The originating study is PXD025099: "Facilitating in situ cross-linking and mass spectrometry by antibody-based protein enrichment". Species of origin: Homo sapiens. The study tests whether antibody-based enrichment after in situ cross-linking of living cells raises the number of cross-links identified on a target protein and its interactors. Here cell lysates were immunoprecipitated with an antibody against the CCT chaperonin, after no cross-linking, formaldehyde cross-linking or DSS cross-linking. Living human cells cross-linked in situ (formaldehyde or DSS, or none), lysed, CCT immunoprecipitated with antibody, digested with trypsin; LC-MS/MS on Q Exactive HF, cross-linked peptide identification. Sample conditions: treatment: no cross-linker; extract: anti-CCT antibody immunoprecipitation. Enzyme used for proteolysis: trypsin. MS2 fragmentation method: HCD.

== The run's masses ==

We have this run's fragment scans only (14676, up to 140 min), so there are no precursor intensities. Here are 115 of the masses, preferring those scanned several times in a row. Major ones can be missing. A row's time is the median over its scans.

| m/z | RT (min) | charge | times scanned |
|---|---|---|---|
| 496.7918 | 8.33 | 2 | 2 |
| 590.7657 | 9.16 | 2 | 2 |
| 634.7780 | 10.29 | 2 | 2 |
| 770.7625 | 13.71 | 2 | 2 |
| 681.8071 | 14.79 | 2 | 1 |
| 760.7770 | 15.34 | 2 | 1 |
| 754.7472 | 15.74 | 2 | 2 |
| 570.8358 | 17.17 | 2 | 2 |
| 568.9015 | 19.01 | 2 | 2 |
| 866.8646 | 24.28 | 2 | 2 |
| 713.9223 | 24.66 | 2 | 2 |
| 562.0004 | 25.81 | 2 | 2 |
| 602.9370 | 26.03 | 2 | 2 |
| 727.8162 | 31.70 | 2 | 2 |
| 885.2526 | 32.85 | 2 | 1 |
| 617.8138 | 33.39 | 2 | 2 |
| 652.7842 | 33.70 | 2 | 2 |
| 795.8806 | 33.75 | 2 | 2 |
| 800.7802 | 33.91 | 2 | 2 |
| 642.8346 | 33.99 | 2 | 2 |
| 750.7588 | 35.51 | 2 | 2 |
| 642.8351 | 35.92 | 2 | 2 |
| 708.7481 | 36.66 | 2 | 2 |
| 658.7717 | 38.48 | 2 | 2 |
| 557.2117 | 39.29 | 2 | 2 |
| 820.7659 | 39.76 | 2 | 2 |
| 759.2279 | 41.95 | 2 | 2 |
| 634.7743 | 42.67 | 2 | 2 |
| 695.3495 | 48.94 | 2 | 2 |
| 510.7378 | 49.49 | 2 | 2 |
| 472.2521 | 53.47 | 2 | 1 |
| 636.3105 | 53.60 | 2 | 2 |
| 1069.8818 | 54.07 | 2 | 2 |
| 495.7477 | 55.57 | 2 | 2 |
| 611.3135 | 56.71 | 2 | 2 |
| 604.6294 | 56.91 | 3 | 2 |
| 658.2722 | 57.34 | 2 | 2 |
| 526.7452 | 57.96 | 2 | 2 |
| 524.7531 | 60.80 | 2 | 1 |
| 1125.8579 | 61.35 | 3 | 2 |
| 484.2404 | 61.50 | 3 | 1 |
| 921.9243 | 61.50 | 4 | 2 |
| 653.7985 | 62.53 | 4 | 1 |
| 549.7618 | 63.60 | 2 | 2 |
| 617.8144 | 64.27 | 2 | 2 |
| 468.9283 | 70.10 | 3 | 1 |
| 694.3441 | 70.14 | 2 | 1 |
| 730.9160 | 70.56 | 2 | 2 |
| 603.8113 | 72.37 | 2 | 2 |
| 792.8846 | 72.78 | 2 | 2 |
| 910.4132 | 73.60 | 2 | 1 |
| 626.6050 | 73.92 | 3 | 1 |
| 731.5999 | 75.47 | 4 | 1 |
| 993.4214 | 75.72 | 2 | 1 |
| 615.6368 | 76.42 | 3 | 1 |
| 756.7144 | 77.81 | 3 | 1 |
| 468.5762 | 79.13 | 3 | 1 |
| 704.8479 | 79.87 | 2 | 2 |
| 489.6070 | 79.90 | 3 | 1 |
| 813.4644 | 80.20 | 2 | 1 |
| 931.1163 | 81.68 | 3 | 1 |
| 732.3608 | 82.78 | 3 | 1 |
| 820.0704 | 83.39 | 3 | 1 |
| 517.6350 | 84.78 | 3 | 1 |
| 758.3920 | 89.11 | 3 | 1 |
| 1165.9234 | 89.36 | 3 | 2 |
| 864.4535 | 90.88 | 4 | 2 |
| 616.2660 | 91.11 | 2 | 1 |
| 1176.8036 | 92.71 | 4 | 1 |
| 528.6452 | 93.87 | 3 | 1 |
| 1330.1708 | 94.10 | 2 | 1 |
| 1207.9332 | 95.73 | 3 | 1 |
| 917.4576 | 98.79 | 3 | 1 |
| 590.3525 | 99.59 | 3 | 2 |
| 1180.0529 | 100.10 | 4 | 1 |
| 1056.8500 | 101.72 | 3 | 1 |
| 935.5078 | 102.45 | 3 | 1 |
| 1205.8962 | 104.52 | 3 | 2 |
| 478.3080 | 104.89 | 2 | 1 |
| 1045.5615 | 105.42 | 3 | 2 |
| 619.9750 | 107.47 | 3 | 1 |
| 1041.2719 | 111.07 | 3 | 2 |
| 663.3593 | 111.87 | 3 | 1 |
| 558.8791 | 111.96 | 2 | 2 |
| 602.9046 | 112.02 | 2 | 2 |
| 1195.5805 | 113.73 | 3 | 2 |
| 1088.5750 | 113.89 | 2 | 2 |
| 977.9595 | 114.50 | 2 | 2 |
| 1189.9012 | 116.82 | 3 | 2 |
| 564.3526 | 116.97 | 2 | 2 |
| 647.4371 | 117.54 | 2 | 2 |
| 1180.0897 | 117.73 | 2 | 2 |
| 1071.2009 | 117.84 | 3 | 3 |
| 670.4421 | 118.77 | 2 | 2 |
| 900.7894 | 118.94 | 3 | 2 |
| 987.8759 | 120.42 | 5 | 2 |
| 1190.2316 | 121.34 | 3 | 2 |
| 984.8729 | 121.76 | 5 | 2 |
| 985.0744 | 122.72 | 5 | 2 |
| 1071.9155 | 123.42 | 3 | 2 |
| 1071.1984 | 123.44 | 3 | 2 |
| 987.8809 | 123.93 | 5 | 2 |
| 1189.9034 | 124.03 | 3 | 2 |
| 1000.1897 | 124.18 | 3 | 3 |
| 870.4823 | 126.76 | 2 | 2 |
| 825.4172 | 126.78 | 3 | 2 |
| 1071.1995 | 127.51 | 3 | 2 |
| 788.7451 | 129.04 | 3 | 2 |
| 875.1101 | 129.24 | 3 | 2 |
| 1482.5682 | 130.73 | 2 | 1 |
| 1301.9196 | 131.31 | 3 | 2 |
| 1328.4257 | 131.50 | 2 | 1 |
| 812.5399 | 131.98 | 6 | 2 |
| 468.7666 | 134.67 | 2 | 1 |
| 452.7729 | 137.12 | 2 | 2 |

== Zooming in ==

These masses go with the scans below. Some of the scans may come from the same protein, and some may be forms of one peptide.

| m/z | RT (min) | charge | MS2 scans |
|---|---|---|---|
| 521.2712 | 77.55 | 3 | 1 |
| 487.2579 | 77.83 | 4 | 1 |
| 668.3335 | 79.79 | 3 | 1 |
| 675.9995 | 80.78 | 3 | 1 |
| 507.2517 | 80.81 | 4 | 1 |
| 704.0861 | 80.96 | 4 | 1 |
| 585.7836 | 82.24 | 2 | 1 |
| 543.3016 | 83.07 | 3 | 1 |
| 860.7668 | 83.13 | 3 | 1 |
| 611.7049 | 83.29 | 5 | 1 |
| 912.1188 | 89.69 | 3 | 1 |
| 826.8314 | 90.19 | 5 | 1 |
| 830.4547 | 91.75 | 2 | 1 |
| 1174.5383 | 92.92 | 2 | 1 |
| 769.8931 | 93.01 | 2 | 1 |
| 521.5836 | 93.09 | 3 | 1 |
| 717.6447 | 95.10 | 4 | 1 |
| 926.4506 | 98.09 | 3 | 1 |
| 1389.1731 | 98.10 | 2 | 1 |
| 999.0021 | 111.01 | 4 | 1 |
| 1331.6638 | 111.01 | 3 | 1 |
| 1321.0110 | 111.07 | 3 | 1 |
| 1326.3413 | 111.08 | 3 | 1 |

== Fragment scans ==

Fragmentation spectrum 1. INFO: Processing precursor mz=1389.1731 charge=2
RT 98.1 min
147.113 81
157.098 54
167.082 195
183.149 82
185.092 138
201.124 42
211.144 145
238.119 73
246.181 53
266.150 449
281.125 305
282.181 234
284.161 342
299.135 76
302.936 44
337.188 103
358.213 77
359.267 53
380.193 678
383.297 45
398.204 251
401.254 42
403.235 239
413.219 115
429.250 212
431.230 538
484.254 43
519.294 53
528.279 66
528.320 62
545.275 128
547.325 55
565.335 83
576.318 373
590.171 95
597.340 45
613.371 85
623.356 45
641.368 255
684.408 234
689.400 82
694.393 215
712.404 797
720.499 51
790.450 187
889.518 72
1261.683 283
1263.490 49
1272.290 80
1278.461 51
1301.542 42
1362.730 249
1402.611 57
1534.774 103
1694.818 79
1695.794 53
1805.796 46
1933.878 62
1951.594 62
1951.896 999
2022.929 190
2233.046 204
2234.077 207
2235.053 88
Proposed peptides:
  [+43.0058]-APSVFPLAPC[+57.0215]C[+57.0215]GDTPSSTVTLGC[+57.0215]LVK (very likely)
Peaks accounted for:
| m/z | ion |
|---|---|
| 147.113 | y1 |
| 157.098 | internal PS-CO |
| 167.082 | internal PS-H2O |
| 183.149 | internal PL-CO |
| 185.092 | internal PS |
| 201.124 | internal TV |
| 211.144 | internal PL |
| 246.181 | y2 |
| 266.150 | internal PSV-H2O |
| 281.125 | b3-H2O |
| 282.181 | internal PLA |
| 284.161 | internal PSV |
| 299.135 | b3 |
| 358.213 | internal FPL |
| 359.267 | y3 |
| 380.193 | b4-H2O |
| 398.204 | b4 |
| 429.250 | internal FPLA |
| 431.230 | internal PSVF |
| 519.294 | y4 |
| 528.279 | internal PSVFP |
| 545.275 | b5 |
| 576.318 | y5 |
| 590.171 | internal PC[+57.0215]C[+57.0215]GD |
| 641.368 | internal PSVFPL |
| 689.400 | y6 |
| 790.450 | y7 |
| 889.518 | y8 |
| 1261.683 | y12 |
| 1362.730 | y13 |
| 1534.774 | y15 |
| 1694.818 | y16 |
| 1933.878 | y18-H2O |
| 1951.896 | y18 |
| 2022.929 | y19 |

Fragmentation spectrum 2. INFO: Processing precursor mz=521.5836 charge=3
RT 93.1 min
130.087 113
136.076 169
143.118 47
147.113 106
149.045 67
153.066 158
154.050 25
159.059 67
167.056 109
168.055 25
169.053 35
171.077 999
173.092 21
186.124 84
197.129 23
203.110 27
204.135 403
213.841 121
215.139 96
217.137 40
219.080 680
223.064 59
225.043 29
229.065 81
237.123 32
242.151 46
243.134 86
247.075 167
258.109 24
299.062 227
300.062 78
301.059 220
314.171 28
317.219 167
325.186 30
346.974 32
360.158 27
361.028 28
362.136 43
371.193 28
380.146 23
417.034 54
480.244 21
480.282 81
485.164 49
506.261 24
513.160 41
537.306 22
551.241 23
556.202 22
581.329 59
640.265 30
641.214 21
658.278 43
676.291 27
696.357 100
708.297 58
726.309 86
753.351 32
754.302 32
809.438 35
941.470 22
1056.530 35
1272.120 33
Proposed peptides:
  DMLEAGILDTYLGK + an aluminium ion in place of three protons (+23.958 Da) (site open) (very likely)
Peaks accounted for:
| m/z | ion |
|---|---|
| 130.087 | y1-NH3 |
| 136.076 | imm Y |
| 147.113 | y1 |
| 186.124 | y2-H2O |
| 204.135 | y2 |
| 219.080 | a2 |
| 229.065 | b2-H2O |
| 242.151 | internal AGI |
| 247.075 | b2 |
| 317.219 | y3 |
| 360.158 | b3 |
| 362.136 | internal DTY-H2O |
| 380.146 | internal DTY |
| 480.282 | y4 |
| 485.164 | a4 |
| 513.160 | b4 |
| 581.329 | y5 |
| 641.214 | b6 |
| 696.357 | y6 |
| 726.309 | a7 |
| 754.302 | b7 |
| 809.438 | y7 |

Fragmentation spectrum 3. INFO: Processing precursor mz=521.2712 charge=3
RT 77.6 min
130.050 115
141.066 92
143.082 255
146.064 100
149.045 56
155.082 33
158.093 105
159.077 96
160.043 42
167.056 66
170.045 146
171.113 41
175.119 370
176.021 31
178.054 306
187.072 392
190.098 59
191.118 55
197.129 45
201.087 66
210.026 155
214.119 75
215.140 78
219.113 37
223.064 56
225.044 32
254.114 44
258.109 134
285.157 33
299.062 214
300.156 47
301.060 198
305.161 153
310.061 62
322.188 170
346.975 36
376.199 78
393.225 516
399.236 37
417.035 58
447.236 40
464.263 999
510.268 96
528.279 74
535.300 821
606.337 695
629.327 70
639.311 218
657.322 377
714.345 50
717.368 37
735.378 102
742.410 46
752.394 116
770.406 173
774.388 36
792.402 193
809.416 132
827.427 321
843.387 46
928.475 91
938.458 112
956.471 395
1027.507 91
Proposed peptides:
  ELREELGEAAAAFR (near certain)
Peaks accounted for:
| m/z | ion |
|---|---|
| 143.082 | internal AA |
| 158.093 | y1-NH3 |
| 159.077 | internal GE-CO |
| 171.113 | internal LG |
| 175.119 | y1 |
| 187.072 | internal GE |
| 191.118 | b3-H2O(2+) |
| 201.087 | internal EA |
| 214.119 | internal AAA |
| 215.140 | a2 |
| 219.113 | internal AF |
| 258.109 | internal GEA |
| 285.157 | internal AAAA |
| 300.156 | internal ELG |
| 305.161 | y2-NH3 |
| 322.188 | y2 |
| 376.199 | y3-NH3 |
| 393.225 | y3 |
| 399.236 | b3 |
| 447.236 | y4-NH3 |
| 464.263 | y4 |
| 510.268 | b4-H2O |
| 528.279 | b4 |
| 535.300 | y5 |
| 606.337 | y6 |
| 629.327 | a5 |
| 639.311 | b5-H2O |
| 657.322 | b5 |
| 717.368 | y7-H2O |
| 735.378 | y7 |
| 742.410 | a6 |
| 752.394 | b6-H2O |
| 770.406 | b6 |
| 774.388 | y8-H2O |
| 792.402 | y8 |
| 809.416 | b7-H2O |
| 827.427 | b7 |
| 928.475 | a8 |
| 938.458 | b8-H2O |
| 956.471 | b8 |
| 1027.507 | b9 |

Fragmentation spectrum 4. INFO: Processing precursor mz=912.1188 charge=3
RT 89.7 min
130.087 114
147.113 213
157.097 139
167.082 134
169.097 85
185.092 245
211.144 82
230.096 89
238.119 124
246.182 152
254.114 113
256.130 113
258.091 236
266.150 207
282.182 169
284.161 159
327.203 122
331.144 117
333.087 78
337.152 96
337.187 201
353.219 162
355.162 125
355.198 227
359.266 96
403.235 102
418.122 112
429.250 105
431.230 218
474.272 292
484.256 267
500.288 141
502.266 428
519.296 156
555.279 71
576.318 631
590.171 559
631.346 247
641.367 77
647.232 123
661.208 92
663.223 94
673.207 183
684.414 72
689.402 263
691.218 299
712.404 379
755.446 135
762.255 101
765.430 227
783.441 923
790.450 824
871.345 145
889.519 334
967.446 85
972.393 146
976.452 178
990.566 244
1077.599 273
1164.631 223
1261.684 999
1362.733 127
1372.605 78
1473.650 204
Relative to scan 1, the neutral mass is about 43.00 Da lighter. Shared peaks include that scan's y3, y4, y5, y6, y7, y8, y12 and y13. Moved by the same mass: scan 1's b4 to 355.198, b5 to 502.266.
Proposed peptides:
  APSVFPLAPC[+57.0215]C[+57.0215]GDTPSSTVTLGC[+57.0215]LVK (near certain)
Peaks accounted for:
| m/z | ion |
|---|---|
| 130.087 | y1-NH3 |
| 147.113 | y1 |
| 157.097 | internal PS-CO |
| 167.082 | internal PS-H2O |
| 169.097 | b2 |
| 185.092 | internal PS |
| 211.144 | internal PL |
| 230.096 | internal PC[+57.0215]-CO |
| 238.119 | b3-H2O |
| 246.182 | y2 |
| 256.130 | b3 |
| 258.091 | internal PC[+57.0215] |
| 266.150 | internal PSV-H2O |
| 282.182 | internal PLA |
| 284.161 | internal PSV |
| 327.203 | a4 |
| 331.144 | internal LGC[+57.0215] |
| 333.087 | internal C[+57.0215]GD |
| 337.187 | b4-H2O |
| 355.198 | b4 |
| 359.266 | y3 |
| 418.122 | internal PC[+57.0215]C[+57.0215] |
| 429.250 | internal FPLA |
| 431.230 | internal PSVF |
| 474.272 | a5 |
| 484.256 | b5-H2O |
| 502.266 | b5 |
| 519.296 | y4 |
| 576.318 | y5 |
| 590.171 | internal PC[+57.0215]C[+57.0215]GD |
| 631.346 | y12(2+) |
| 641.367 | internal PSVFPL |
| 684.414 | a7 |
| 689.402 | y6 |
| 691.218 | internal PC[+57.0215]C[+57.0215]GDT |
| 712.404 | b7 |
| 755.446 | a8 |
| 765.430 | b8-H2O |
| 783.441 | b8 |
| 790.450 | y7 |
| 889.519 | y8 |
| 967.446 | y18-H2O(2+) |
| 976.452 | y18(2+) |
| 990.566 | y9 |
| 1077.599 | y10 |
| 1164.631 | y11 |
| 1261.684 | y12 |
| 1362.733 | y13 |
| 1372.605 | b13 |
| 1473.650 | b14 |

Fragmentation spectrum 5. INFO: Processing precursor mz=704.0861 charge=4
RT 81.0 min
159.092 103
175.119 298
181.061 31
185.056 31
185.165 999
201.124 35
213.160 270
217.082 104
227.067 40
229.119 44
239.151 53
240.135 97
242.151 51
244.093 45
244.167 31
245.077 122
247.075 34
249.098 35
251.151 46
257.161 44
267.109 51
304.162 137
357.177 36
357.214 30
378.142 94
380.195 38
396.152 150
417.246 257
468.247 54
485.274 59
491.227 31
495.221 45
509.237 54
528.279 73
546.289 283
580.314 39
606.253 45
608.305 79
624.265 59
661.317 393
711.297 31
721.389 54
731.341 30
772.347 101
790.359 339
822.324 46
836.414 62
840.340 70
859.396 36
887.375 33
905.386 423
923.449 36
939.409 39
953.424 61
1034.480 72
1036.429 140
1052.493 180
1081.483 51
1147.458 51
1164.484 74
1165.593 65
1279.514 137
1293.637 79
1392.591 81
Proposed peptides:
  LVEEHLDSEIQKLDQMDEDELER (near certain)
Peaks accounted for:
| m/z | ion |
|---|---|
| 175.119 | y1 |
| 185.165 | a2 |
| 201.124 | internal VE-CO |
| 213.160 | b2 |
| 217.082 | internal SE |
| 227.067 | internal DE-H2O |
| 229.119 | internal VE |
| 242.151 | internal IQ |
| 244.093 | internal DQ |
| 245.077 | internal DE |
| 247.075 | internal MD |
| 249.098 | internal EH-H2O |
| 251.151 | internal HL |
| 257.161 | internal QK |
| 267.109 | internal EH |
| 304.162 | y2 |
| 357.177 | internal LDQ |
| 357.214 | internal KLD |
| 378.142 | internal EEH-H2O |
| 380.195 | internal EHL |
| 396.152 | internal EEH |
| 417.246 | y3 |
| 485.274 | internal QKLD |
| 495.221 | internal VEEH |
| 509.237 | internal EEHL |
| 528.279 | y4-H2O |
| 546.289 | y4 |
| 580.314 | a5 |
| 608.305 | b5 |
| 661.317 | y5 |
| 721.389 | b6 |
| 772.347 | y6-H2O |
| 790.359 | y6 |
| 836.414 | b7 |
| 887.375 | y7-H2O |
| 905.386 | y7 |
| 923.449 | b8 |
| 1034.480 | b9-H2O |
| 1036.429 | y8 |
| 1052.493 | b9 |
| 1147.458 | y9-NH3 |
| 1164.484 | y9 |
| 1279.514 | y10 |
| 1293.637 | b11 |
| 1392.591 | y11 |

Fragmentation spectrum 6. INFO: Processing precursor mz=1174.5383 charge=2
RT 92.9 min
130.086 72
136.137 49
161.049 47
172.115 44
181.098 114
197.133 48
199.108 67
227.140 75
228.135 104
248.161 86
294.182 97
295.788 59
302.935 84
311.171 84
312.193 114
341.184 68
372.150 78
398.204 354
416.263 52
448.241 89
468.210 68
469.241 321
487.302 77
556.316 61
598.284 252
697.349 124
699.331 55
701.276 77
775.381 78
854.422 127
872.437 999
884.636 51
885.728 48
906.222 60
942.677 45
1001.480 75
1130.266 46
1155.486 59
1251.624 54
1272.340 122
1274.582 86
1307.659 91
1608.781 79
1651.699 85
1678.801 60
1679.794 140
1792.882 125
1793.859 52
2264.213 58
Proposed peptides:
  [+42.0106]-ALNGAEVDDFSWEPPTEAETK (near certain)
Peaks accounted for:
| m/z | ion |
|---|---|
| 130.086 | y1-NH3 |
| 181.098 | internal PT-H2O |
| 199.108 | internal PT |
| 227.140 | b2 |
| 228.135 | internal LN |
| 248.161 | y2 |
| 341.184 | b3 |
| 372.150 | internal NGAE |
| 398.204 | b4 |
| 448.241 | y4 |
| 469.241 | b5 |
| 598.284 | b6 |
| 697.349 | b7 |
| 775.381 | y7 |
| 854.422 | y8-H2O |
| 872.437 | y8 |
| 1001.480 | y9 |
| 1274.582 | y11 |

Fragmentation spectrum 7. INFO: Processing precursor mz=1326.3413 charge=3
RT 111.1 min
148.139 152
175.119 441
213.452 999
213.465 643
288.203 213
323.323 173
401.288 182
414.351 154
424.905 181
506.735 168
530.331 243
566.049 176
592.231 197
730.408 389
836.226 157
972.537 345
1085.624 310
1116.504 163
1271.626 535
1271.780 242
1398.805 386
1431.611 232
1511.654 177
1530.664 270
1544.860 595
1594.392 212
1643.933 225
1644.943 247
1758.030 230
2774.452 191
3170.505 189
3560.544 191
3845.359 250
Proposed peptides:
  MIVM[+15.9949]ASHMQEQEVGDGTNFVLVFAGALLELAEELLR (toss-up)
  MIVMASHM[+15.9949]QEQEVGDGTNFVLVFAGALLELAEELLR (long shot)
  M[+15.9949]IVMASHMQEQEVGDGTNFVLVFAGALLELAEELLR (long shot)
Peaks accounted for, taking the likeliest candidate:
| m/z | ion |
|---|---|
| 175.119 | y1 |
| 288.203 | y2 |
| 401.288 | y3 |
| 530.331 | y4 |
| 730.408 | y6 |
| 972.537 | y8 |
| 1085.624 | y9 |
| 1431.611 | b12 |
| 1530.664 | b13 |
| 1544.860 | y14 |
| 1643.933 | y15 |
| 1644.943 | y15 iso1 |

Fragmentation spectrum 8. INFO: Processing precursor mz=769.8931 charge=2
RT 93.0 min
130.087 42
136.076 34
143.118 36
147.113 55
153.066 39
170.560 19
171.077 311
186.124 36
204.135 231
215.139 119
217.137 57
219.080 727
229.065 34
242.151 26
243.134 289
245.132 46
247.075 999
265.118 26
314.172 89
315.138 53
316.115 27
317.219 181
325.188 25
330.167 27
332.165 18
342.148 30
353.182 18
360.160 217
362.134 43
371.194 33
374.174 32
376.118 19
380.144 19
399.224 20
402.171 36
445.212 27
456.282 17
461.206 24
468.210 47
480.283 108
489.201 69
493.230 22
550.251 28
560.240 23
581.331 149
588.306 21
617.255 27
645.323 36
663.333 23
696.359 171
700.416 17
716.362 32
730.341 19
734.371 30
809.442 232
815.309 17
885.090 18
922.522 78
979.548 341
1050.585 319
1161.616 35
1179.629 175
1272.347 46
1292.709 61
Relative to scan 2, the neutral mass is about 23.96 Da lighter. Shared peaks include that scan's b3, y1, y2, y3, y4, y5, y6 and y7. Moved by the same mass: scan 2's b4 to 489.201, b7 to 730.341.
Proposed peptides:
  DMLEAGILDTYLGK (near certain)
Peaks accounted for:
| m/z | ion |
|---|---|
| 130.087 | y1-NH3 |
| 136.076 | imm Y |
| 147.113 | y1 |
| 186.124 | y2-H2O |
| 204.135 | y2 |
| 215.139 | internal LE-CO |
| 217.137 | internal ML-CO |
| 219.080 | a2 |
| 229.065 | b2-H2O |
| 242.151 | internal AGI |
| 243.134 | internal LE |
| 245.132 | internal ML |
| 247.075 | b2 |
| 265.118 | internal TY |
| 314.172 | internal LEA |
| 317.219 | y3 |
| 330.167 | internal LDT |
| 332.165 | a3 |
| 342.148 | b3-H2O |
| 360.160 | b3 |
| 362.134 | internal DTY-H2O |
| 371.194 | internal LEAG |
| 374.174 | internal MLE |
| 380.144 | internal DTY |
| 399.224 | internal GILD |
| 445.212 | internal MLEA |
| 461.206 | a4 |
| 480.283 | y4 |
| 489.201 | b4 |
| 493.230 | internal LDTY |
| 560.240 | b5 |
| 581.331 | y5 |
| 696.359 | y6 |
| 730.341 | b7 |
| 809.442 | y7 |
| 922.522 | y8 |
| 979.548 | y9 |
| 1050.585 | y10 |
| 1161.616 | y11-H2O |
| 1179.629 | y11 |
| 1292.709 | y12 |

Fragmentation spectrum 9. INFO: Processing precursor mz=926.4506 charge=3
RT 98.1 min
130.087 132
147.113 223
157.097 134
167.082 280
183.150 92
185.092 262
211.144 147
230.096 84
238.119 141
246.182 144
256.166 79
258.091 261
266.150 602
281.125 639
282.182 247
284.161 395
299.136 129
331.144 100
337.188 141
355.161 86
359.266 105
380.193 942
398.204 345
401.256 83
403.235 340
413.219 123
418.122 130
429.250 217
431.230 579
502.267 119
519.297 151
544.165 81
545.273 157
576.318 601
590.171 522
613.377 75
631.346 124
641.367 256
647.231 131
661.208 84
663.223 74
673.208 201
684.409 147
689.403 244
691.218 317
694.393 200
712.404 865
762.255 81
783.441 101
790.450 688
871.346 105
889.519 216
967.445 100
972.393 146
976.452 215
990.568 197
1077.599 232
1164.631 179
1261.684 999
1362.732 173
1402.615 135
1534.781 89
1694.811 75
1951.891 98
Same neutral mass as scan 1, in a different charge state and at about the same time. Recurring here: scan 1's y6, y7, y8, y12, y13, y15, y16 and y18.
Proposed peptides:
  [+43.0058]-APSVFPLAPC[+57.0215]C[+57.0215]GDTPSSTVTLGC[+57.0215]LVK (very likely)
Peaks accounted for:
| m/z | ion |
|---|---|
| 130.087 | y1-NH3 |
| 147.113 | y1 |
| 157.097 | internal PS-CO |
| 167.082 | internal PS-H2O |
| 183.150 | internal PL-CO |
| 185.092 | internal PS |
| 211.144 | internal PL |
| 230.096 | internal PC[+57.0215]-CO |
| 246.182 | y2 |
| 258.091 | internal PC[+57.0215] |
| 266.150 | internal PSV-H2O |
| 281.125 | b3-H2O |
| 282.182 | internal PLA |
| 284.161 | internal PSV |
| 299.136 | b3 |
| 331.144 | internal LGC[+57.0215] |
| 359.266 | y3 |
| 380.193 | b4-H2O |
| 398.204 | b4 |
| 418.122 | internal PC[+57.0215]C[+57.0215] |
| 429.250 | internal FPLA |
| 431.230 | internal PSVF |
| 502.267 | y4-NH3 |
| 519.297 | y4 |
| 545.273 | b5 |
| 576.318 | y5 |
| 590.171 | internal PC[+57.0215]C[+57.0215]GD |
| 631.346 | y12(2+) |
| 641.367 | internal PSVFPL |
| 689.403 | y6 |
| 691.218 | internal PC[+57.0215]C[+57.0215]GDT |
| 790.450 | y7 |
| 889.519 | y8 |
| 967.445 | y18-H2O(2+) |
| 976.452 | y18(2+) |
| 990.568 | y9 |
| 1077.599 | y10 |
| 1164.631 | y11 |
| 1261.684 | y12 |
| 1362.732 | y13 |
| 1534.781 | y15 |
| 1694.811 | y16 |
| 1951.891 | y18 |

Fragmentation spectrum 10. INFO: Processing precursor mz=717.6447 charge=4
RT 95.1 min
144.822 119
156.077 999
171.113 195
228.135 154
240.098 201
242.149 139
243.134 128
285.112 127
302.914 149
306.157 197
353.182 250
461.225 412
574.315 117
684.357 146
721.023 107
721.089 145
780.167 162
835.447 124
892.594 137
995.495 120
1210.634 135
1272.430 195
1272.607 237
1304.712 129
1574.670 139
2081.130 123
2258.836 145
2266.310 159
Proposed peptides:
  EQLLEALQDLGLLQSGSISGLKIPAHH (toss-up)
Peaks accounted for:
| m/z | ion |
|---|---|
| 156.077 | y1 |
| 171.113 | internal LG |
| 240.098 | b2-H2O |
| 242.149 | internal QL |
| 243.134 | internal LE |
| 306.157 | internal PAH |
| 353.182 | b3-H2O |
| 461.225 | y4 |
| 574.315 | y5 |
| 684.357 | b6 |
| 1210.634 | b11 |

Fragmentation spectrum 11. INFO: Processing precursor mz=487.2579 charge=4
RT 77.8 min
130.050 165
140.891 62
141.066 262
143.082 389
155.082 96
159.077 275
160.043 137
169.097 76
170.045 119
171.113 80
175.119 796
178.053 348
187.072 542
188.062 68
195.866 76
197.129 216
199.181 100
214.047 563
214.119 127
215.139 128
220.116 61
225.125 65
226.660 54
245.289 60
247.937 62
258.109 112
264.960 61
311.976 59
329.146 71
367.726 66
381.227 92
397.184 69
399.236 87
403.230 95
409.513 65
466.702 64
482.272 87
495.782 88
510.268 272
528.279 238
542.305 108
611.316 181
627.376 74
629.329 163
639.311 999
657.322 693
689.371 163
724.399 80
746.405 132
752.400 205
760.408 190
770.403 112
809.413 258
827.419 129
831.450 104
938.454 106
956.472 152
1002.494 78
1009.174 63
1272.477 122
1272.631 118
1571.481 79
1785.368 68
Against scan 3, the neutral mass is about 384.21 Da heavier. The peaks in common include scan 3's b3, b4, b5, b6, b8 and y1.
Proposed peptides:
  ELREELGEAAAAFRVER (near certain)
Peaks accounted for:
| m/z | ion |
|---|---|
| 143.082 | internal AA |
| 159.077 | internal GE-CO |
| 171.113 | internal LG |
| 175.119 | y1 |
| 187.072 | internal GE |
| 214.119 | internal AAA |
| 215.139 | a2 |
| 225.125 | b2-H2O |
| 258.109 | internal GEA |
| 329.146 | internal GEAA |
| 381.227 | b3-H2O |
| 399.236 | b3 |
| 403.230 | y3 |
| 495.782 | y9(2+) |
| 510.268 | b4-H2O |
| 528.279 | b4 |
| 542.305 | y4-NH3 |
| 629.329 | a5 |
| 639.311 | b5-H2O |
| 657.322 | b5 |
| 689.371 | y5-NH3 |
| 752.400 | b6-H2O |
| 760.408 | y6-NH3 |
| 770.403 | b6 |
| 809.413 | b7-H2O |
| 831.450 | y7-NH3 |
| 938.454 | b8-H2O |
| 956.472 | b8 |

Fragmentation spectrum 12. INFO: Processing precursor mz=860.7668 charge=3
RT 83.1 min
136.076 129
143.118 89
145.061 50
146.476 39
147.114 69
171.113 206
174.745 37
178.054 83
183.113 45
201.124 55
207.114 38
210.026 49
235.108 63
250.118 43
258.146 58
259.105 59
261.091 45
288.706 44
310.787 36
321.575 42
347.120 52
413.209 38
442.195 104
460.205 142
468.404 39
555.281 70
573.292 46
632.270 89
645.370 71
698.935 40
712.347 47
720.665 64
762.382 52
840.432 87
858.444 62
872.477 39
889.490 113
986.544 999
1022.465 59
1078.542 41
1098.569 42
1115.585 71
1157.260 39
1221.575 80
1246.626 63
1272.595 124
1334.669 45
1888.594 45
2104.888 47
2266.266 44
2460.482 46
Proposed peptides:
  LGSSDILNYSGNLMEPPFQNQKK (near certain)
Peaks accounted for:
| m/z | ion |
|---|---|
| 136.076 | imm Y |
| 143.118 | a2 |
| 145.061 | internal GS |
| 147.114 | y1 |
| 171.113 | b2 |
| 258.146 | b3 |
| 259.105 | internal SGN |
| 261.091 | internal ME |
| 347.120 | internal GSSD |
| 442.195 | b5-H2O |
| 460.205 | b5 |
| 555.281 | b6-H2O |
| 573.292 | b6 |
| 645.370 | y5 |
| 712.347 | internal PPFQNQ |
| 889.490 | y7 |
| 986.544 | y8 |
| 1098.569 | y9-NH3 |
| 1115.585 | y9 |
| 1221.575 | b12 |
| 1246.626 | y10 |
| 1334.669 | b13 |

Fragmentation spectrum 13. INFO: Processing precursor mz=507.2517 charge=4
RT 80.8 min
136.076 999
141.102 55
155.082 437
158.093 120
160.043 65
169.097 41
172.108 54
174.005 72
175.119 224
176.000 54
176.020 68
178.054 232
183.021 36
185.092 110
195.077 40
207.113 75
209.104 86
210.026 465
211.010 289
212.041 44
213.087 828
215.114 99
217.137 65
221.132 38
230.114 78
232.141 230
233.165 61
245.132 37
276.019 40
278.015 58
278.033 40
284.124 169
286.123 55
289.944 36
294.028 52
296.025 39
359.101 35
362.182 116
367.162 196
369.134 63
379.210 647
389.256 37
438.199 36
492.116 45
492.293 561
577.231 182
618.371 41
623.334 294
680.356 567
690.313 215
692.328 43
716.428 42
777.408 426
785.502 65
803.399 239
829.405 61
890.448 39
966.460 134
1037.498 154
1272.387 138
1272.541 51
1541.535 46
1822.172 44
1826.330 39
Proposed peptides:
  HAC[+57.0215]HALLYAPDPGMLFGR (near certain)
Peaks accounted for:
| m/z | ion |
|---|---|
| 136.076 | imm Y |
| 141.102 | internal AP-CO |
| 155.082 | internal PG |
| 158.093 | y1-NH3 |
| 169.097 | internal AP |
| 175.119 | y1 |
| 185.092 | internal PD-CO |
| 209.104 | b2 |
| 213.087 | internal PD |
| 215.114 | y2-NH3 |
| 217.137 | internal ML-CO |
| 232.141 | y2 |
| 245.132 | internal ML |
| 284.124 | internal APD |
| 286.123 | internal PGM |
| 362.182 | y3-NH3 |
| 367.162 | internal PDPG |
| 369.134 | b3 |
| 379.210 | y3 |
| 492.293 | y4 |
| 577.231 | b5 |
| 623.334 | y5 |
| 680.356 | y6 |
| 690.313 | b6 |
| 777.408 | y7 |
| 803.399 | b7 |
| 966.460 | b8 |
| 1037.498 | b9 |

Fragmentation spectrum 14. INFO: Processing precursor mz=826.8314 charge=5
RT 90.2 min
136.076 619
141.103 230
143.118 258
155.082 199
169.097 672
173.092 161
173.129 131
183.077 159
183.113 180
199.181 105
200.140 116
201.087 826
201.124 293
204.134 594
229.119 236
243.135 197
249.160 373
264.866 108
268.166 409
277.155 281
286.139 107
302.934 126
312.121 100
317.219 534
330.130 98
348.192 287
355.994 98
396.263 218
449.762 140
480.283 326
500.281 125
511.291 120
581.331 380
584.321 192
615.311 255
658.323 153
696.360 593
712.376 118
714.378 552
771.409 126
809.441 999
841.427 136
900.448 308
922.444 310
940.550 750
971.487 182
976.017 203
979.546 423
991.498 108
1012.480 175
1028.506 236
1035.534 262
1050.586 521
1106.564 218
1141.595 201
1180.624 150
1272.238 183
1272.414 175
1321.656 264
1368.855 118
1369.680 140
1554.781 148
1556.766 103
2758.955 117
Proposed peptides:
  LYAVHQEGNKNVGLDIEAEVPAVKDM[+15.9949]LEAGILDTYLGK as its M+1 isotope (very likely)
Peaks accounted for:
| m/z | ion |
|---|---|
| 136.076 | imm Y |
| 204.134 | y2 |
| 249.160 | a2 |
| 268.166 | internal VPA |
| 277.155 | b2 |
| 286.139 | internal GLD |
| 312.121 | internal EAE-H2O |
| 317.219 | y3 |
| 330.130 | internal EAE |
| 348.192 | b3 |
| 396.263 | internal PAVK |
| 480.283 | y4 |
| 511.291 | internal PAVKD |
| 581.331 | y5 |
| 584.321 | b5 |
| 658.323 | internal PAVKDM[+15.9949] |
| 696.360 | y6 |
| 712.376 | b6 |
| 809.441 | y7 |
| 841.427 | b7 |
| 979.546 | y9 |
| 1012.480 | b9 |
| 1050.586 | y10 |
| 1180.624 | y22-H2O(2+) |
| 1554.781 | y14 |

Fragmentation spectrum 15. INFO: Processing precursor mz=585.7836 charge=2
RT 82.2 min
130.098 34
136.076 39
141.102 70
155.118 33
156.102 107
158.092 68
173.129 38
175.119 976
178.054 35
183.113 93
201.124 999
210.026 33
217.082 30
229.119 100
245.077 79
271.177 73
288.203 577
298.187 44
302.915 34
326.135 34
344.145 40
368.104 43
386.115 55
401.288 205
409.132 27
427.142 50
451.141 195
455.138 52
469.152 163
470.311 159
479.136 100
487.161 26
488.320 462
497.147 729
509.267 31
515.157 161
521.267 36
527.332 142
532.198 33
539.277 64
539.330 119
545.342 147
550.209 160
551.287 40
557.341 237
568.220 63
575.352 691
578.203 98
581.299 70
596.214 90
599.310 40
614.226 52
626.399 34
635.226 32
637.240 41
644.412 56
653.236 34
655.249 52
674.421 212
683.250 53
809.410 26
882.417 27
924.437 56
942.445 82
Proposed peptides:
  DIDEVSSLLR + an aluminium ion in place of three protons (+23.958 Da) (site open) (very likely)
Peaks accounted for:
| m/z | ion |
|---|---|
| 158.092 | y1-NH3 |
| 175.119 | y1 |
| 201.124 | a2 |
| 229.119 | b2 |
| 271.177 | y2-NH3 |
| 288.203 | y2 |
| 368.104 | b3 |
| 401.288 | y3 |
| 455.138 | internal D[+23.9581]EVS |
| 469.152 | a4 |
| 470.311 | y4-H2O |
| 479.136 | b4-H2O |
| 488.320 | y4 |
| 497.147 | b4 |
| 557.341 | y5-H2O |
| 568.220 | a5 |
| 575.352 | y5 |
| 578.203 | b5-H2O |
| 596.214 | b5 |
| 655.249 | a6 |
| 674.421 | y6 |
| 683.250 | b6 |
| 924.437 | y8-H2O |
| 942.445 | y8 |

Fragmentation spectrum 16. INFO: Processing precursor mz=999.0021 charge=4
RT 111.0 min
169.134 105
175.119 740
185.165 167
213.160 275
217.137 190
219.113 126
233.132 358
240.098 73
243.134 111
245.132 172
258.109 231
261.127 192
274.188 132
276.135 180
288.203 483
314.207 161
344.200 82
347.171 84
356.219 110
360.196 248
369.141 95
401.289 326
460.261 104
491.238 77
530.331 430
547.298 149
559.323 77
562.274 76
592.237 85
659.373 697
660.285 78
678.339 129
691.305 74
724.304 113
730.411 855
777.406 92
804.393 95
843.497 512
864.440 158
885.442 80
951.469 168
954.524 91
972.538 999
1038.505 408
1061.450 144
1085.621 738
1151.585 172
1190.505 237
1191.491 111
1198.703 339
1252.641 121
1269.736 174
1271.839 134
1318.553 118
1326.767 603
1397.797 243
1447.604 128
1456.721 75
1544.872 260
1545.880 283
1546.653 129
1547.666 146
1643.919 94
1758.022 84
Proposed peptides:
  M[+15.9949]IVMASHM[+15.9949]QEQEVGDGTNFVLVFAGALLELAEELLR (likely)
  MIVM[+15.9949]ASHM[+15.9949]QEQEVGDGTNFVLVFAGALLELAEELLR (long shot)
Peaks accounted for, taking the likeliest candidate:
| m/z | ion |
|---|---|
| 175.119 | y1 |
| 185.165 | internal IV-CO |
| 213.160 | internal IV |
| 219.113 | internal FA |
| 233.132 | a2 |
| 240.098 | internal QE-H2O |
| 243.134 | internal LE |
| 258.109 | internal QE |
| 261.127 | b2 |
| 276.135 | internal FAG |
| 288.203 | y2 |
| 344.200 | internal IVM |
| 347.171 | internal FAGA |
| 356.219 | internal LLE |
| 360.196 | b3 |
| 401.289 | y3 |
| 491.238 | b4 |
| 530.331 | y4 |
| 562.274 | b5 |
| 659.373 | y5 |
| 724.304 | b12(2+) |
| 730.411 | y6 |
| 843.497 | y7 |
| 954.524 | y8-H2O |
| 972.538 | y8 |
| 1061.450 | b9 |
| 1085.621 | y9 |
| 1190.505 | b10 |
| 1198.703 | y10 |
| 1269.736 | y11 |
| 1318.553 | b11 |
| 1326.767 | y12 |
| 1397.797 | y13 |
| 1447.604 | b12 |
| 1544.872 | y14 |
| 1545.880 | y14 iso1 |

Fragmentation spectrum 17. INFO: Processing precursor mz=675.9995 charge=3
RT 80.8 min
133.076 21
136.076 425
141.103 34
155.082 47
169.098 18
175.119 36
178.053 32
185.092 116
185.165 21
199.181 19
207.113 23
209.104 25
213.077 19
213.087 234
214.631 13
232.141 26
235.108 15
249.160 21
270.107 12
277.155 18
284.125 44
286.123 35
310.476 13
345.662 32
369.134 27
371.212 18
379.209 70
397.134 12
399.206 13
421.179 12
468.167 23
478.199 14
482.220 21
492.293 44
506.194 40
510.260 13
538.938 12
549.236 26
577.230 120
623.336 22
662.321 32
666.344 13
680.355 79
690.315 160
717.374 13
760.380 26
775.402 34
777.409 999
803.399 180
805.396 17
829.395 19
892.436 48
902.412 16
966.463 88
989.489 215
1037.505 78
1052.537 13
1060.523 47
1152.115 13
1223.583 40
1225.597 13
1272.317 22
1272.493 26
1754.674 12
The same neutral mass as scan 13, in a different charge state and at about the same time. Shared peaks include that scan's b9, y1, y2, y3, y4, y5, y6 and y7.
Proposed peptides:
  HAC[+57.0215]HALLYAPDPGMLFGR (near certain)
Peaks accounted for:
| m/z | ion |
|---|---|
| 136.076 | imm Y |
| 141.103 | internal AP-CO |
| 155.082 | internal PG |
| 169.098 | internal AP |
| 175.119 | y1 |
| 185.092 | internal PD-CO |
| 207.113 | internal YA-CO |
| 209.104 | b2 |
| 213.087 | internal PD |
| 232.141 | y2 |
| 235.108 | internal YA |
| 249.160 | internal LY-CO |
| 270.107 | internal DPG |
| 277.155 | internal LY |
| 284.125 | internal APD |
| 286.123 | internal PGM |
| 345.662 | b6(2+) |
| 369.134 | b3 |
| 379.209 | y3 |
| 399.206 | internal PGML |
| 478.199 | a4 |
| 482.220 | internal C[+57.0215]HAL |
| 492.293 | y4 |
| 506.194 | b4 |
| 549.236 | a5 |
| 577.230 | b5 |
| 623.336 | y5 |
| 662.321 | a6 |
| 680.355 | y6 |
| 690.315 | b6 |
| 760.380 | y7-NH3 |
| 775.402 | a7 |
| 777.409 | y7 |
| 803.399 | b7 |
| 892.436 | y8 |
| 966.463 | b8 |
| 989.489 | y9 |
| 1037.505 | b9 |
| 1060.523 | y10 |
| 1223.583 | y11 |

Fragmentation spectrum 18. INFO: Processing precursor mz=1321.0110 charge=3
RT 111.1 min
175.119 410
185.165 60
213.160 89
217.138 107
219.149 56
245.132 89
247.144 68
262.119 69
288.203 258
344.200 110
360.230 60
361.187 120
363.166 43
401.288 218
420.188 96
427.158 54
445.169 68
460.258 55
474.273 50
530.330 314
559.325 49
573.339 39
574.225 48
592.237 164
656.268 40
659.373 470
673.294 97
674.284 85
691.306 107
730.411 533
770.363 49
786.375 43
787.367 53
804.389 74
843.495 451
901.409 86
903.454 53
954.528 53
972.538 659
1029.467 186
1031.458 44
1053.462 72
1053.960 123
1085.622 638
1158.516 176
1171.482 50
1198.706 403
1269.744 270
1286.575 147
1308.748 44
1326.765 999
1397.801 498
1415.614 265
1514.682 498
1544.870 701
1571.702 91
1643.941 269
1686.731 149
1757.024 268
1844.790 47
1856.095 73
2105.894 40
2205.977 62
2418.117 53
Proposed peptides:
  MIVMASHMQEQEVGDGTNFVLVFAGALLELAEELLR (near certain)
Peaks accounted for:
| m/z | ion |
|---|---|
| 175.119 | y1 |
| 185.165 | internal IV-CO |
| 213.160 | internal IV |
| 217.138 | a2 |
| 219.149 | internal FV-CO |
| 245.132 | b2 |
| 247.144 | internal FV |
| 262.119 | internal NF |
| 288.203 | y2 |
| 344.200 | b3 |
| 360.230 | internal FVL |
| 361.187 | internal NFV |
| 363.166 | internal TNF |
| 401.288 | y3 |
| 420.188 | internal GTNF |
| 474.273 | internal NFVL |
| 530.330 | y4 |
| 659.373 | y5 |
| 730.411 | y6 |
| 770.363 | b7 |
| 843.495 | y7 |
| 901.409 | b8 |
| 954.528 | y8-H2O |
| 972.538 | y8 |
| 1029.467 | b9 |
| 1053.462 | b19(2+) |
| 1053.960 | b19(2+) iso1 |
| 1085.622 | y9 |
| 1158.516 | b10 |
| 1198.706 | y10 |
| 1269.744 | y11 |
| 1286.575 | b11 |
| 1308.748 | y12-H2O |
| 1326.765 | y12 |
| 1397.801 | y13 |
| 1415.614 | b12 |
| 1514.682 | b13 |
| 1544.870 | y14 |
| 1571.702 | b14 |
| 1643.941 | y15 |
| 1686.731 | b15 |
| 1757.024 | y16 |
| 1844.790 | b17 |
| 1856.095 | y17 |
| 2105.894 | b19 |

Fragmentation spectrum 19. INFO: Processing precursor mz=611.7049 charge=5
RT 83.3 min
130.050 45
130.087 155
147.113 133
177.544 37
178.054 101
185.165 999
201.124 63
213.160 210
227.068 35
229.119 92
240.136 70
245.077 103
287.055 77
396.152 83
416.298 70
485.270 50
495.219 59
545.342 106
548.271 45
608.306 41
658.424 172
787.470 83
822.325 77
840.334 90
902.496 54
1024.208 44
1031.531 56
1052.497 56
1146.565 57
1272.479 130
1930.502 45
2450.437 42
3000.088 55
Against scan 5, this peptide measures about 241.17 Da heavier. The peaks in common include scan 5's b2, b5 and b9. Moved by the same mass: that scan's y1 to 416.298 (y3 here), y2 to 545.342 (y4 here), y3 to 658.424 (y5 here), y4 to 787.470 (y6 here), y5 to 902.496 (y7 here).
Proposed peptides:
  LVEEHLDSEIQKLDQMDEDELERLK (very likely)
Peaks accounted for:
| m/z | ion |
|---|---|
| 130.087 | y1-NH3 |
| 147.113 | y1 |
| 185.165 | a2 |
| 201.124 | internal VE-CO |
| 213.160 | b2 |
| 227.068 | internal DE-H2O |
| 229.119 | internal VE |
| 245.077 | internal DE |
| 396.152 | internal EEH |
| 416.298 | y3 |
| 485.270 | internal QKLD |
| 495.219 | internal VEEH |
| 545.342 | y4 |
| 608.306 | b5 |
| 658.424 | y5 |
| 787.470 | y6 |
| 902.496 | y7 |
| 1031.531 | y8 |
| 1052.497 | b9 |
| 1146.565 | y9 |

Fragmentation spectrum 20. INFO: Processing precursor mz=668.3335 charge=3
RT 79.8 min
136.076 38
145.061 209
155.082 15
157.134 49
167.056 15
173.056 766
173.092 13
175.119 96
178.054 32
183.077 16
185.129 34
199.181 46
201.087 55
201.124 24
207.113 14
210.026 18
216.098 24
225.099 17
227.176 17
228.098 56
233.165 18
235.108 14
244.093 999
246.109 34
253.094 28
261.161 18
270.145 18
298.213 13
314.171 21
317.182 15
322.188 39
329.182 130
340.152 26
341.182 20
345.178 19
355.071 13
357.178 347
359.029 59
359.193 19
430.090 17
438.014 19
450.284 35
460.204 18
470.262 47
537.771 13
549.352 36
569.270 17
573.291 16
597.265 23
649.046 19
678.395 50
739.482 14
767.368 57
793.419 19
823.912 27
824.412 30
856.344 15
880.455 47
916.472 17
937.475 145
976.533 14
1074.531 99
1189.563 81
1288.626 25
Proposed peptides:
  VEGALNLLHC[+57.0215]TWEGTFR (very likely)
Peaks accounted for:
| m/z | ion |
|---|---|
| 175.119 | y1 |
| 201.124 | a2 |
| 322.188 | y2 |
| 329.182 | a4 |
| 357.178 | b4 |
| 470.262 | b5 |
| 573.291 | y14(3+) |
| 597.265 | y9(2+) |
| 767.368 | y12(2+) |
| 823.912 | y13(2+) |
| 824.412 | y13(2+) iso1 |

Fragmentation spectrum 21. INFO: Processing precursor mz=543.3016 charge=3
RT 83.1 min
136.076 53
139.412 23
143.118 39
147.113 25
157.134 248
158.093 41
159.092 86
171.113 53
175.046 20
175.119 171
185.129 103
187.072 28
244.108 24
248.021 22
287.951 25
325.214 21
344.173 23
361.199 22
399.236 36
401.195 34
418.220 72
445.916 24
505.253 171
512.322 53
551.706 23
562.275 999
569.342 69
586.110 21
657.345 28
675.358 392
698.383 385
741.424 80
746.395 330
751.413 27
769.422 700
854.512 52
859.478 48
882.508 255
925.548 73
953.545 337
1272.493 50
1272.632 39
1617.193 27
Proposed peptides:
  RLELGEALALGSGWR (near certain)
Peaks accounted for:
| m/z | ion |
|---|---|
| 143.118 | internal LG-CO |
| 157.134 | internal AL-CO |
| 158.093 | y1-NH3 |
| 159.092 | imm W |
| 171.113 | internal LG |
| 175.119 | y1 |
| 185.129 | internal AL |
| 187.072 | internal GE |
| 244.108 | internal GW |
| 344.173 | y2-NH3 |
| 361.199 | y2 |
| 399.236 | b3 |
| 401.195 | y3-NH3 |
| 418.220 | y3 |
| 505.253 | y4 |
| 512.322 | b4 |
| 562.275 | y5 |
| 569.342 | b5 |
| 657.345 | y6-H2O |
| 675.358 | y6 |
| 698.383 | b6 |
| 741.424 | a7 |
| 746.395 | y7 |
| 751.413 | b7-H2O |
| 769.422 | b7 |
| 854.512 | a8 |
| 859.478 | y8 |
| 882.508 | b8 |
| 925.548 | a9 |
| 953.545 | b9 |

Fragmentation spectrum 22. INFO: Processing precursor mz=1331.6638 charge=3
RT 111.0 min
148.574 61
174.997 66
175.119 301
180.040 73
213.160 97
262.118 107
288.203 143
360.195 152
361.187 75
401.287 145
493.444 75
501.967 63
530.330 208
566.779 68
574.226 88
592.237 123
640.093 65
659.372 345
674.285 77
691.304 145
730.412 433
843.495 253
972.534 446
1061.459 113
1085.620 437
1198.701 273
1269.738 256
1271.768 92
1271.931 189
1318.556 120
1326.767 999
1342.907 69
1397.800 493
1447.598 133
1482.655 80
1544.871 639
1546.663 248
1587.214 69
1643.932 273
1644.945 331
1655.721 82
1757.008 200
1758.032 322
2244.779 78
Proposed peptides:
  M[+15.9949]IVMASHM[+15.9949]QEQEVGDGTNFVLVFAGALLELAEELLR (toss-up)
  M[+15.9949]IVM[+15.9949]ASHMQEQEVGDGTNFVLVFAGALLELAEELLR (toss-up)
  MIVM[+15.9949]ASHM[+15.9949]QEQEVGDGTNFVLVFAGALLELAEELLR (long shot)
Peaks accounted for, taking the likeliest candidate:
| m/z | ion |
|---|---|
| 175.119 | y1 |
| 213.160 | internal IV |
| 262.118 | internal NF |
| 288.203 | y2 |
| 360.195 | b3 |
| 361.187 | internal NFV |
| 401.287 | y3 |
| 530.330 | y4 |
| 659.372 | y5 |
| 730.412 | y6 |
| 843.495 | y7 |
| 972.534 | y8 |
| 1061.459 | b9 |
| 1085.620 | y9 |
| 1198.701 | y10 |
| 1269.738 | y11 |
| 1318.556 | b11 |
| 1326.767 | y12 |
| 1397.800 | y13 |
| 1447.598 | b12 |
| 1544.871 | y14 |
| 1546.663 | b13 |
| 1643.932 | y15 |
| 1644.945 | y15 iso1 |
| 1757.008 | y16 |

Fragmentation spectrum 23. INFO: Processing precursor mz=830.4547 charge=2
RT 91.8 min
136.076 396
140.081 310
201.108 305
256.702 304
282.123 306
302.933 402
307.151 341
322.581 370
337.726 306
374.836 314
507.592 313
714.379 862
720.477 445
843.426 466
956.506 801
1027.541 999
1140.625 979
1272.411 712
Proposed peptides:
  ATSFLLALEPELEAR (very likely)
Peaks accounted for:
| m/z | ion |
|---|---|
| 714.379 | y6 |
| 843.426 | y7 |
| 956.506 | y8 |
| 1027.541 | y9 |
| 1140.625 | y10 |

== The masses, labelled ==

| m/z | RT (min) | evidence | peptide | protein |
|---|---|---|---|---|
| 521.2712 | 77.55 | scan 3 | ELREELGEAAAAFR | NUDT16 |
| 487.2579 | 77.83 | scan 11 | ELREELGEAAAAFRVER | NUDT16 |
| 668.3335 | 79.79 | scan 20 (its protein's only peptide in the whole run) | VEGALNLLHC[+57.0215]TWEGTFR | ST7 (rests on one peptide) |
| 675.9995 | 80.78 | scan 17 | HAC[+57.0215]HALLYAPDPGMLFGR | NUDT16 |
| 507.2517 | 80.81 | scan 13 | HAC[+57.0215]HALLYAPDPGMLFGR | NUDT16 |
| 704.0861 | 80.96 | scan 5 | LVEEHLDSEIQKLDQMDEDELER | TXNDC9 |
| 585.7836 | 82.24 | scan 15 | DIDEVSSLLR + an aluminium ion in place of three protons (+23.958 Da) (site open) | CCT8 |
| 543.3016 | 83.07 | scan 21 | RLELGEALALGSGWR | NUDT16 |
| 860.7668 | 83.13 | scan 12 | LGSSDILNYSGNLMEPPFQNQKK | TXNDC9 |
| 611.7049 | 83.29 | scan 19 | LVEEHLDSEIQKLDQMDEDELERLK | TXNDC9 |
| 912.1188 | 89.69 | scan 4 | APSVFPLAPC[+57.0215]C[+57.0215]GDTPSSTVTLGC[+57.0215]LVK | - |
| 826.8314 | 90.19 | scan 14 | LYAVHQEGNKNVGLDIEAEVPAVKDM[+15.9949]LEAGILDTYLGK as its M+1 isotope | CCT8 |
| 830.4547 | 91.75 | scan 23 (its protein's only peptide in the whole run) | ATSFLLALEPELEAR | RPN1 (rests on one peptide) |
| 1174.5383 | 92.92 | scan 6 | [+42.0106]-ALNGAEVDDFSWEPPTEAETK | ZNRD2 |
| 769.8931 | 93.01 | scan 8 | DMLEAGILDTYLGK | CCT8 |
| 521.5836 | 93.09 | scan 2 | DMLEAGILDTYLGK and an aluminium ion in place of three protons (+23.958 Da), position not fixed by the fragments | CCT8 |
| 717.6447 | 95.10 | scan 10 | EQLLEALQDLGLLQSGSISGLKIPAHH (uncertain) | NUDT16, if the peptide is right |
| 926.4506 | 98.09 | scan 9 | [+43.0058]-APSVFPLAPC[+57.0215]C[+57.0215]GDTPSSTVTLGC[+57.0215]LVK | - |
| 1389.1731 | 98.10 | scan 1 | [+43.0058]-APSVFPLAPC[+57.0215]C[+57.0215]GDTPSSTVTLGC[+57.0215]LVK | - |
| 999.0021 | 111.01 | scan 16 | M[+15.9949]IVMASHM[+15.9949]QEQEVGDGTNFVLVFAGALLELAEELLR (site uncertain) | CCT8 |
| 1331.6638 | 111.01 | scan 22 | M[+15.9949]IVMASHM[+15.9949]QEQEVGDGTNFVLVFAGALLELAEELLR (site uncertain) | CCT8 |
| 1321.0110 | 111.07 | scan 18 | MIVMASHMQEQEVGDGTNFVLVFAGALLELAEELLR | CCT8 |
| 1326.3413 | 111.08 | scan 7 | MIVM[+15.9949]ASHMQEQEVGDGTNFVLVFAGALLELAEELLR (site uncertain) | CCT8 |

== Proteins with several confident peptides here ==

- Scans 2, 7, 8, 14, 15, 16, 18 and 22: 4 peptides of T-complex protein 1 subunit theta (CCT8, P50990). These scans cover residues 85-120, 156-165 and 467-504 of its 548 residues.
- Scans 3, 11, 13, 17 and 21: 4 peptides of U8 snoRNA-decapping enzyme (NUDT16, Q96DE0). These scans cover residues 6-38 and 76-92 of its 195 residues. Scan 10 may belong here too.
- Scans 5, 12 and 19: 3 peptides of Thioredoxin domain-containing protein 9 (TXNDC9, O14530). These scans cover residues 24-48 and 179-201 of its 226 residues.